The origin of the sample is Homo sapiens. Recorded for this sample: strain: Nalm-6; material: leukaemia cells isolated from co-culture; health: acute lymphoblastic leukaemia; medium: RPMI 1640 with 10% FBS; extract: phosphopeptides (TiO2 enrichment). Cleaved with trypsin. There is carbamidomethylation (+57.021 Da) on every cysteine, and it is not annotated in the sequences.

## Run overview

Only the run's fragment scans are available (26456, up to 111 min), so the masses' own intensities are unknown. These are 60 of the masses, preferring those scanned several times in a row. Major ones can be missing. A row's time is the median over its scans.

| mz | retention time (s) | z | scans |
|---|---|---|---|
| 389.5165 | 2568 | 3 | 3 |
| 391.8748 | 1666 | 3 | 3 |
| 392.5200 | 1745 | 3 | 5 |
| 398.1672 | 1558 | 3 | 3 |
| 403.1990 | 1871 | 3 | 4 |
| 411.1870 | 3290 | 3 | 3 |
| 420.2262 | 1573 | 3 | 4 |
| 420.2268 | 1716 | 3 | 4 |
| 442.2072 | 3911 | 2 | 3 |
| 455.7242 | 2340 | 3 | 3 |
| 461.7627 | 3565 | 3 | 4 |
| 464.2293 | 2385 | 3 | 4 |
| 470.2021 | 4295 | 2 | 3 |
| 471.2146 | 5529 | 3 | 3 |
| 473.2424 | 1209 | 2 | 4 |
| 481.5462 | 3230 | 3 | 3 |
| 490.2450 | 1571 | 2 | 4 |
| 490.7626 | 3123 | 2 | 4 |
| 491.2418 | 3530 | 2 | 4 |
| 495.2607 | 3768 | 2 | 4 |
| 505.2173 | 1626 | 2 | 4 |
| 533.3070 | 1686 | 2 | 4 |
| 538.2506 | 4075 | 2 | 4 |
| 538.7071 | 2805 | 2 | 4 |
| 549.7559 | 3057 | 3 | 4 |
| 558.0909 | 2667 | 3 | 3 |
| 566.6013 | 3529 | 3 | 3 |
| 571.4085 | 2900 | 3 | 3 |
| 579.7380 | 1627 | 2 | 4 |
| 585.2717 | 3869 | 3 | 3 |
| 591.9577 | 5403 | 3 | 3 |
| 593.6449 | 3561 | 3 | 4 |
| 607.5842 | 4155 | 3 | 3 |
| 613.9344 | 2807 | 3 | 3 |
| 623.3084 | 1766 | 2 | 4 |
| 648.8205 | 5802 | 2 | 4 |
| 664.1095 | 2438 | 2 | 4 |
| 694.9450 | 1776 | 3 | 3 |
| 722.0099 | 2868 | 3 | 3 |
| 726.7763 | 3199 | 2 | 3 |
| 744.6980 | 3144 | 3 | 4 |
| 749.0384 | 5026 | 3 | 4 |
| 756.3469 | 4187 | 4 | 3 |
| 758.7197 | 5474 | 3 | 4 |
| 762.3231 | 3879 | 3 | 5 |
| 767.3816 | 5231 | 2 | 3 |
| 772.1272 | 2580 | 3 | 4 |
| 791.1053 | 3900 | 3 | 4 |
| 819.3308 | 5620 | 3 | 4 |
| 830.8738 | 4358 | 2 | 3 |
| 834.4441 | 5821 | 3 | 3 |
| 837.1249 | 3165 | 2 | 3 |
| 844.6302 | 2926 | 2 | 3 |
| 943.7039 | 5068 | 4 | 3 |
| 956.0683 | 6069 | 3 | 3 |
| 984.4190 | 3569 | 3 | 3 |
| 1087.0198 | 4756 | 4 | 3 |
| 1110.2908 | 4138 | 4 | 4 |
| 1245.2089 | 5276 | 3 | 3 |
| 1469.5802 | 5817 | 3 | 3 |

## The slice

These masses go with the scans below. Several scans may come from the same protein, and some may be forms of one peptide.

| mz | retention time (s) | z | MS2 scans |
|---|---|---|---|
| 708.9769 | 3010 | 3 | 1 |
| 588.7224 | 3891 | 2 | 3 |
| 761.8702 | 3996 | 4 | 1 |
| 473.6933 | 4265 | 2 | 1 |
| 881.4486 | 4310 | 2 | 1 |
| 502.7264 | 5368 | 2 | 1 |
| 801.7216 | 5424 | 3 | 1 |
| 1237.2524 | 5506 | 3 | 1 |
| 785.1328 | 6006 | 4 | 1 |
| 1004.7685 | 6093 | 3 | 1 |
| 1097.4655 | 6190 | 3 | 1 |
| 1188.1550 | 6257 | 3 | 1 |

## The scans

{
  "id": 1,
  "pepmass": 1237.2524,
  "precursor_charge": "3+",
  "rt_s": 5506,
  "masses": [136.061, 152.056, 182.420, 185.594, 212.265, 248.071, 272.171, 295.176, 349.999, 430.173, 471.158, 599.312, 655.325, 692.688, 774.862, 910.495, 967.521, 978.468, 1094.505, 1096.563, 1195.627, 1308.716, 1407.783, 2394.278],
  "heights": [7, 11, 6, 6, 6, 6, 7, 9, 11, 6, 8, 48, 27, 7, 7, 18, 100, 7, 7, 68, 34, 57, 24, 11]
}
Interpretation: SCLS(ph)PKPPQGQEQQGQEDEVVLVEGPTLPETPR
Est. probability: 85%
From: NFATC2-interacting protein (NFATC2IP, Q8NCF5)
Assignments: [(272.171, "y2"), (599.312, "y5"), (910.495, "y8"), (967.521, "y9"), (1096.563, "y10"), (1195.627, "y11"), (1308.716, "y12"), (1407.783, "y13"), (248.071, "b2"), (430.173, "b4-H3PO4"), (655.325, "b6-H3PO4")]

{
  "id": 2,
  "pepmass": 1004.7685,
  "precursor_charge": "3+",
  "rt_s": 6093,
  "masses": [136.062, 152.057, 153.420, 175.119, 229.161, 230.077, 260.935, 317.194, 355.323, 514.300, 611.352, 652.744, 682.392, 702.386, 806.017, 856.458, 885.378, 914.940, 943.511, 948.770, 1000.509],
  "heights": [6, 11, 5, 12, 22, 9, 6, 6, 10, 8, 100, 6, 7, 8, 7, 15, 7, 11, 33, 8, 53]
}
Interpretation: DNFGSSSFSSAPYVS(ph)NDGLGSSSAPPLER
Est. probability: 15%
Alternative assignments: DNFGSSSFSS(ph)APYVSNDGLGSSSAPPLER (15%); DNFGS(ph)SSFSSAPYVSNDGLGSSSAPPLER (10%); DNFGSS(ph)SFSSAPYVSNDGLGSSSAPPLER (10%)
The doubt is over which residue is modified.
From: Cyclin-dependent kinase 13 (CDK13, Q14004), if the peptide is right
Assignments (first sequence): [(175.119, "y1"), (514.300, "y4"), (611.352, "y5"), (682.392, "y6"), (856.458, "y8"), (1000.509, "y10"), (230.077, "b2")]

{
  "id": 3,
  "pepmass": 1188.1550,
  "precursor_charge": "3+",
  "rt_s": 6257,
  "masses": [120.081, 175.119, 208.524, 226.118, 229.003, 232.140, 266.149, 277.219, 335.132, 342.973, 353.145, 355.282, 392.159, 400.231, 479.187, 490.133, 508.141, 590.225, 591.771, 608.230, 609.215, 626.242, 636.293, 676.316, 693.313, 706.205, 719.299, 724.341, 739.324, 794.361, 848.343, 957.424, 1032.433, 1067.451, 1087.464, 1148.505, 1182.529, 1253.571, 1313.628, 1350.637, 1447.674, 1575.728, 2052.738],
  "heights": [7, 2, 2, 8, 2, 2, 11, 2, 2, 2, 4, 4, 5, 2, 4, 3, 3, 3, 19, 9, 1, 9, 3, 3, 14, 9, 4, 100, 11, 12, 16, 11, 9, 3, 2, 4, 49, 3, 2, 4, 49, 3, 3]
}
Interpretation: (pyro)-QAS(ph)TGSELCSPSPGSGSFGEEPPAPQYTGPFCGR
Est. probability: 70%
Alternative assignments: (pyro)-QAST(ph)GSELCSPSPGSGSFGEEPPAPQYTGPFCGR (15%)
The doubt is over which residue is modified.
From: SAM and SH3 domain-containing protein 3 (SASH3, O75995)
Assignments (first sequence): [(175.119, "y1"), (232.140, "y2"), (636.293, "y5"), (693.313, "y6"), (794.361, "y7"), (957.424, "y8"), (1182.529, "y10"), (591.771, "y10^2"), (1253.571, "y11"), (1350.637, "y12"), (1447.674, "y13"), (724.341, "y13^2"), (508.141, "b5"), (353.145, "b4-H3PO4"), (490.133, "b5-H2O"), (626.242, "b7-H3PO4"), (706.205, "b7-H2O"), (739.324, "b8-H3PO4"), (226.118, "int PQ"), (266.149, "int PPA"), (120.081, "imm(F)")]

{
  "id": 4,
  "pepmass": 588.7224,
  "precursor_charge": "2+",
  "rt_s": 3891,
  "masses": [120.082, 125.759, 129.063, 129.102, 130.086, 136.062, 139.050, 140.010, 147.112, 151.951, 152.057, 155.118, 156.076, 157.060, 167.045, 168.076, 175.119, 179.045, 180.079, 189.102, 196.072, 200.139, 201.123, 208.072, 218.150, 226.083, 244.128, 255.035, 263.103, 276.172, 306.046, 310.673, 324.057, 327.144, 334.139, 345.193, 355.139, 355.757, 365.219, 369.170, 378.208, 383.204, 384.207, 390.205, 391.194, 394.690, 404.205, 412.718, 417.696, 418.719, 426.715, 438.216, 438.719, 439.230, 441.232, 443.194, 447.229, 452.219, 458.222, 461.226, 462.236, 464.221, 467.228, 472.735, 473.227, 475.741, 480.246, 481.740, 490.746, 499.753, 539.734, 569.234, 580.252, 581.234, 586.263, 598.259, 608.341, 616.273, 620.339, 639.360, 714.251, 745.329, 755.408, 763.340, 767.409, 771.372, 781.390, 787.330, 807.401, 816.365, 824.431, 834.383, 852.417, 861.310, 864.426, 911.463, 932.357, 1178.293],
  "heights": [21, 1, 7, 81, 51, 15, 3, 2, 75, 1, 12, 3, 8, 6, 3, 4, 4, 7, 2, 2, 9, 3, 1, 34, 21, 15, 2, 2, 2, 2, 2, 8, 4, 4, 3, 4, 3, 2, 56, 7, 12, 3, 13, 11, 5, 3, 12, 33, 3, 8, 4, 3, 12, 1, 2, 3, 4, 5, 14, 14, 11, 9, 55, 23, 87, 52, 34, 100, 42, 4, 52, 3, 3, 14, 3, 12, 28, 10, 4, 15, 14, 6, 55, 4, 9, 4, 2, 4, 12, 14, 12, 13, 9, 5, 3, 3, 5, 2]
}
Interpretation: S(ph)SS(ph)FKDFAK
Est. probability: 90%
Alternative assignments: SS(ph)S(ph)FKDFAK (5%)
The doubt is over which residue is modified.
From: SAM and SH3 domain-containing protein 3 (SASH3, O75995)
Assignments (first sequence): [(147.112, "y1"), (218.150, "y2"), (365.219, "y3"), (480.246, "y4"), (608.341, "y5"), (755.408, "y6"), (378.208, "y6^2"), (255.035, "b2"), (129.102, "y1-H2O"), (130.086, "y1-NH3"), (200.139, "y2-H2O"), (201.123, "y2-NH3"), (462.236, "y4-H2O"), (824.431, "y7-H3PO4"), (412.718, "y7-H3PO4^2"), (911.463, "y8-H3PO4"), (157.060, "b2-H3PO4"), (324.057, "b3-H3PO4"), (714.251, "b6-H3PO4"), (861.310, "b7-H3PO4"), (932.357, "b8-H3PO4"), (140.010, "a1"), (539.734, "precursor-H3PO4^2"), (334.139, "int DFA"), (391.194, "int FKD"), (120.082, "imm(F)")]

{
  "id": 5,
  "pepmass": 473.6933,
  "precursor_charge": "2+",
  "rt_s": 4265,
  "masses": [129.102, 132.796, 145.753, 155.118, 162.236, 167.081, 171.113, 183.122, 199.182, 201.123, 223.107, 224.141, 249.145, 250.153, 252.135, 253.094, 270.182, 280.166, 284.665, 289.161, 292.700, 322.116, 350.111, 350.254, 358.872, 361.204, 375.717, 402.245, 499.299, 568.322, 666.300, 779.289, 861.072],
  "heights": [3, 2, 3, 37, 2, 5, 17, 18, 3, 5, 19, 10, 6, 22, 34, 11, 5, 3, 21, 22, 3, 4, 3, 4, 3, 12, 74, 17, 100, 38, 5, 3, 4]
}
Interpretation: S(ph)LS(ph)PLGGR
Est. probability: 99%
From: Cyclin-dependent kinase 13 (CDK13, Q14004)
Assignments: [(289.161, "y3"), (402.245, "y4"), (499.299, "y5"), (250.153, "y5^2"), (666.300, "y6"), (568.322, "y6-H3PO4"), (284.665, "y6-H3PO4^2"), (350.111, "b3-H3PO4"), (253.094, "a2"), (171.113, "int LG")]

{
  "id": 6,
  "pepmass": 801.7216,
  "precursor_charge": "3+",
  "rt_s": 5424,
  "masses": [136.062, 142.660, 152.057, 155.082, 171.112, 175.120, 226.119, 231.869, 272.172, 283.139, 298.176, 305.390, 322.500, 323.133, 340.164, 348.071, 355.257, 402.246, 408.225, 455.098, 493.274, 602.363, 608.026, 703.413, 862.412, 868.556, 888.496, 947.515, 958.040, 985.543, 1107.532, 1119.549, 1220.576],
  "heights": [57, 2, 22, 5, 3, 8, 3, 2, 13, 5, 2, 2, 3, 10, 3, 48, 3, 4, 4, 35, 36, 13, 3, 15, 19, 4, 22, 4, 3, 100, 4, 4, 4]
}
Interpretation: NGPALGGLSCS(ph)PNLPGQTTVQVR
Est. probability: 80%
Alternative assignments: NGPALGGLS(ph)CSPNLPGQTTVQVR (10%)
The doubt is over which residue is modified.
From: RNA-binding E3 ubiquitin-protein ligase MEX3C (MEX3C, Q5U5Q3)
Assignments (first sequence): [(175.120, "y1"), (402.246, "y3"), (602.363, "y5"), (703.413, "y6"), (888.496, "y8"), (985.543, "y9"), (493.274, "y9^2"), (862.412, "y15^2"), (340.164, "b4"), (1107.532, "y21-H2O^2"), (323.133, "b4-NH3"), (155.082, "int GP"), (171.112, "int LG"), (226.119, "int GPA"), (283.139, "int PGQ")]

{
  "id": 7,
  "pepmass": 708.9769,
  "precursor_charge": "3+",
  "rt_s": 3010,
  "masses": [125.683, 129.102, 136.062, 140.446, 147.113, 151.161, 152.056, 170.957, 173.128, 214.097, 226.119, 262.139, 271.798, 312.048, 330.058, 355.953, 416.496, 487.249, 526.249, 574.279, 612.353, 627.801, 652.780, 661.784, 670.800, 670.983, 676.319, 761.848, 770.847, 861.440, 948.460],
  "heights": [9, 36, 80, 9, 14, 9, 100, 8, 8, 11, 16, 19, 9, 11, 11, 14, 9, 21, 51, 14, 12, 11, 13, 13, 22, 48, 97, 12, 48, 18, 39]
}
Interpretation: S(ph)PRPQSFCHSSSISPQDK
Est. probability: 75%
Alternative assignments: SPRPQS(ph)FCHSSSISPQDK (15%)
The doubt is over which residue is modified.
From: Arf-GAP with SH3 domain, ANK repeat and PH domain-containing protein 1 (ASAP1, Q9ULH1)
Assignments (first sequence): [(147.113, "y1"), (262.139, "y2"), (487.249, "y4"), (574.279, "y5"), (861.440, "y8"), (948.460, "y9"), (129.102, "y1-H2O"), (670.800, "b12-H3PO4^2"), (770.847, "b14-H3PO4^2"), (676.319, "precursor-H3PO4^3")]

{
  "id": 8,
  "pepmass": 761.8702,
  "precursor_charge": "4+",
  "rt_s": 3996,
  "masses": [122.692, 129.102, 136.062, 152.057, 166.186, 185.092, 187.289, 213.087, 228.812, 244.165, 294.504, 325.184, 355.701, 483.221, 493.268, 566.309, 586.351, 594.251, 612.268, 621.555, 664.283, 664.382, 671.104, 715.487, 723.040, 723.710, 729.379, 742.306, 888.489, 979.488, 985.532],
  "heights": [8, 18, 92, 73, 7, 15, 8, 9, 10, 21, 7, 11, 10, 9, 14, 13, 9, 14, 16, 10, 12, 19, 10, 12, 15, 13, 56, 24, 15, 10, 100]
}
Interpretation: QTDPST(ph)PQQESSKPLGGIQPSSQTIQPK
Est. probability: 25%
Alternative assignments: QTDPS(ph)TPQQESSKPLGGIQPSSQTIQPK (20%); QTDPSTPQQESS(ph)KPLGGIQPSSQTIQPK (5%); QTDPSTPQQES(ph)SKPLGGIQPSSQTIQPK (5%)
The doubt is over which residue is modified.
From: Cyclin-dependent kinase 13 (CDK13, Q14004), if the peptide is right
Assignments (first sequence): [(244.165, "y2"), (586.351, "y5"), (888.489, "y8"), (985.532, "y9"), (493.268, "y9^2"), (129.102, "y1-H2O"), (213.087, "b2-NH3"), (612.268, "b6-H3PO4"), (325.184, "int PLGG"), (483.221, "int PQQE")]

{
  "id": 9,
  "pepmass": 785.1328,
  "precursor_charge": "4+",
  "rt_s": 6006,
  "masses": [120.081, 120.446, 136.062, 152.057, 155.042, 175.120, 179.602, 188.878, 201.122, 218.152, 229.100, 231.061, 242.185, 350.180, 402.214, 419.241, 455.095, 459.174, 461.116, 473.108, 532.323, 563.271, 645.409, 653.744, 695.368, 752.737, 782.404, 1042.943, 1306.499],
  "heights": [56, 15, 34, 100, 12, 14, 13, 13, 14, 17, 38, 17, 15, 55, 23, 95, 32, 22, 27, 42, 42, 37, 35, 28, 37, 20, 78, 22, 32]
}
Interpretation: PGPTQTLSPN(deam)GENNNDIIQDNNGTIIPFR
Est. probability: 20%
Alternative assignments: PGPTQTLSPNGENNNDIIQDNN(deam)GTIIPFR (15%); PGPTQTLSPNGENNN(deam)DIIQDNNGTIIPFR (5%); PGPTQTLSPNGEN(deam)NNDIIQDNNGTIIPFR (5%)
From: Microtubule-associated protein RP/EB family member 2 (MAPRE2, Q15555), if the peptide is right
Assignments (first sequence): [(175.120, "y1"), (419.241, "y3"), (532.323, "y4"), (645.409, "y5"), (695.368, "b7"), (782.404, "b8"), (402.214, "y3-NH3"), (120.081, "imm(F)")]

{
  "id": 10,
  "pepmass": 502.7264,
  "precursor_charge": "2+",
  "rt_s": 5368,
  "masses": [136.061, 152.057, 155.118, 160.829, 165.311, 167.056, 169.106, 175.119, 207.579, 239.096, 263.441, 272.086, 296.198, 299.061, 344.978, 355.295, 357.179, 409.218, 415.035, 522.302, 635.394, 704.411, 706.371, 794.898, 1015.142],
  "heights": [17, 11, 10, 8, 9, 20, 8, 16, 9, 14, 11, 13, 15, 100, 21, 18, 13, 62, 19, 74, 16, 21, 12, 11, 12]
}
Interpretation: SDS(ph)LLSFR
Est. probability: 80%
Alternative assignments: S(ph)DSLLSFR (20%)
The doubt is over which residue is modified.
From: Cdc42 effector protein 1 (CDC42EP1, Q00587)
Assignments (first sequence): [(175.119, "y1"), (409.218, "y3"), (522.302, "y4"), (635.394, "y5"), (704.411, "y6-H3PO4"), (272.086, "b3-H3PO4")]

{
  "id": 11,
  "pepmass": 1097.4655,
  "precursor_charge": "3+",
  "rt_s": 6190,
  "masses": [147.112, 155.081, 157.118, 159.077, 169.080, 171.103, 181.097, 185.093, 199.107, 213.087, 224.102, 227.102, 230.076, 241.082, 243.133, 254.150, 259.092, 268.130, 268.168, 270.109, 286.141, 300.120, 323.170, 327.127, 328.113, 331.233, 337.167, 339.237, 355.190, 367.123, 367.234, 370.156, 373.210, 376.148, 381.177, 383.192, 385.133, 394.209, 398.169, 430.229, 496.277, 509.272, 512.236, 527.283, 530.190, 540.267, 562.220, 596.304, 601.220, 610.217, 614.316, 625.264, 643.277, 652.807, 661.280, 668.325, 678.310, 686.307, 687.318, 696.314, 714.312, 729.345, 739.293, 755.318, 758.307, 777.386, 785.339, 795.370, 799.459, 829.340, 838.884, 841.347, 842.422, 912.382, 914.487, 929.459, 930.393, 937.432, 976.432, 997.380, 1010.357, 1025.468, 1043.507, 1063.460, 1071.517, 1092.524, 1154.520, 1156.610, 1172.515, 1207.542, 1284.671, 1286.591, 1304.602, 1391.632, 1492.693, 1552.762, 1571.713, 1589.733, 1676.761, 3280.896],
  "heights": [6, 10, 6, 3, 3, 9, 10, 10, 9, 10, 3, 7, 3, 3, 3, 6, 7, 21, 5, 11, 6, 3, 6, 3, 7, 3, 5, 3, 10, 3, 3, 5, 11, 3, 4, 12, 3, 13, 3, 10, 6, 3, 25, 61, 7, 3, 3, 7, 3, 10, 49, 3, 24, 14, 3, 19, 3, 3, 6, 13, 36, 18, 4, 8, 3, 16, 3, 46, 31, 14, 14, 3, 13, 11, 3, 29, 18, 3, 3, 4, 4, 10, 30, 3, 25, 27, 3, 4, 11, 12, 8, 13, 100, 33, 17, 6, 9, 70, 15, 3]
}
Interpretation: ALS(ph)EEMADTLEEGSASPTSPDYSLDSPGPEK
Est. probability: 99%
From: SAM and SH3 domain-containing protein 3 (SASH3, O75995)
Assignments: [(147.112, "y1"), (373.210, "y3"), (430.229, "y4"), (527.283, "y5"), (614.316, "y6"), (729.345, "y7"), (842.422, "y8"), (929.459, "y9"), (1092.524, "y10"), (1207.542, "y11"), (1304.602, "y12"), (652.807, "y12^2"), (1391.632, "y13"), (696.314, "y13^2"), (1492.693, "y14"), (1589.733, "y15"), (795.370, "y15^2"), (1676.761, "y16"), (838.884, "y16^2"), (610.217, "b5"), (509.272, "y5-H2O"), (596.304, "y6-H2O"), (1286.591, "y12-H2O"), (687.318, "y13-H2O^2"), (1571.713, "y15-H2O"), (937.432, "y19-H2O^2"), (254.150, "b3-H3PO4"), (383.192, "b4-H3PO4"), (512.236, "b5-H3PO4"), (643.277, "b6-H3PO4"), (714.312, "b7-H3PO4"), (829.340, "b8-H3PO4"), (930.393, "b9-H3PO4"), (1010.357, "b9-H2O"), (1172.515, "b11-H3PO4"), (155.081, "int PG"), (159.077, "int SA"), (181.097, "int PT-H2O"), (185.093, "int SP"), (199.107, "int PT"), (213.087, "int PD"), (227.102, "int PE"), (241.082, "int EE-H2O"), (243.133, "int LE"), (259.092, "int EE"), (268.130, "int SPT-H2O"), (286.141, "int SPT"), (300.120, "int SPD"), (376.148, "int PDY"), (381.177, "int PGPE"), (661.280, "int PTSPDY")]

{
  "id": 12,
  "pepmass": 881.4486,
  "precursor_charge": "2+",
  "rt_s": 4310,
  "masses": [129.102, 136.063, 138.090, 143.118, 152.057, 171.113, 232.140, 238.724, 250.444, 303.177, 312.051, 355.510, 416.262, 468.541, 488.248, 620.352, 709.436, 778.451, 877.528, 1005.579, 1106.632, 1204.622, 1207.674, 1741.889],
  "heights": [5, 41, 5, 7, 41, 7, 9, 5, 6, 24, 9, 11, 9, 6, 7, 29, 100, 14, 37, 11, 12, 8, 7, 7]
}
Interpretation: AVTGQTTQVS(ph)PPVIAGR
Est. probability: 99%
From: Protein lin-54 homolog (LIN54, Q6MZP7)
Assignments: [(232.140, "y2"), (303.177, "y3"), (416.262, "y4"), (709.436, "y7"), (171.113, "b2"), (778.451, "y8-H3PO4"), (877.528, "y9-H3PO4"), (1005.579, "y10-H3PO4"), (1106.632, "y11-H3PO4"), (1207.674, "y12-H3PO4"), (143.118, "a2")]

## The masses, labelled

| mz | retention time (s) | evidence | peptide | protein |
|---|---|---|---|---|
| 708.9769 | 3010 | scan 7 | S(ph)PRPQSFCHSSSISPQDK (site uncertain) | ASAP1 |
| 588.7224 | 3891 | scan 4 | S(ph)SS(ph)FKDFAK (site uncertain) | SASH3 |
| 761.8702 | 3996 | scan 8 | QTDPST(ph)PQQESSKPLGGIQPSSQTIQPK (only a guess) | CDK13, if the peptide is right |
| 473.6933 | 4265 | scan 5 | S(ph)LS(ph)PLGGR | CDK13 |
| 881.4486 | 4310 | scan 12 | AVTGQTTQVS(ph)PPVIAGR | LIN54 |
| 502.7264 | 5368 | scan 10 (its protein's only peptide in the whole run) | SDS(ph)LLSFR (site uncertain) | CDC42EP1 (rests on one peptide) |
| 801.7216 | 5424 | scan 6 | NGPALGGLSCS(ph)PNLPGQTTVQVR (site uncertain) | MEX3C |
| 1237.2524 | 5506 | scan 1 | SCLS(ph)PKPPQGQEQQGQEDEVVLVEGPTLPETPR | NFATC2IP |
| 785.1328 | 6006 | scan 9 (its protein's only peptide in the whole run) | PGPTQTLSPN(deam)GENNNDIIQDNNGTIIPFR (only a guess) | MAPRE2, if the peptide is right (rests on one peptide) |
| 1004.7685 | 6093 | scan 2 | DNFGSSSFSSAPYVS(ph)NDGLGSSSAPPLER (only a guess) | CDK13, if the peptide is right |
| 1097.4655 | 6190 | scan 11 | ALS(ph)EEMADTLEEGSASPTSPDYSLDSPGPEK | SASH3 |
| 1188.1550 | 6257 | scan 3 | (pyro)-QAS(ph)TGSELCSPSPGSGSFGEEPPAPQYTGPFCGR (site uncertain) | SASH3 |

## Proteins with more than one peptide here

- Scans 3, 4 and 11: 3 peptides of SAM and SH3 domain-containing protein 3 (SASH3, O75995). These scans cover residues 25-33, 95-125 and 144-177 of its 380 residues.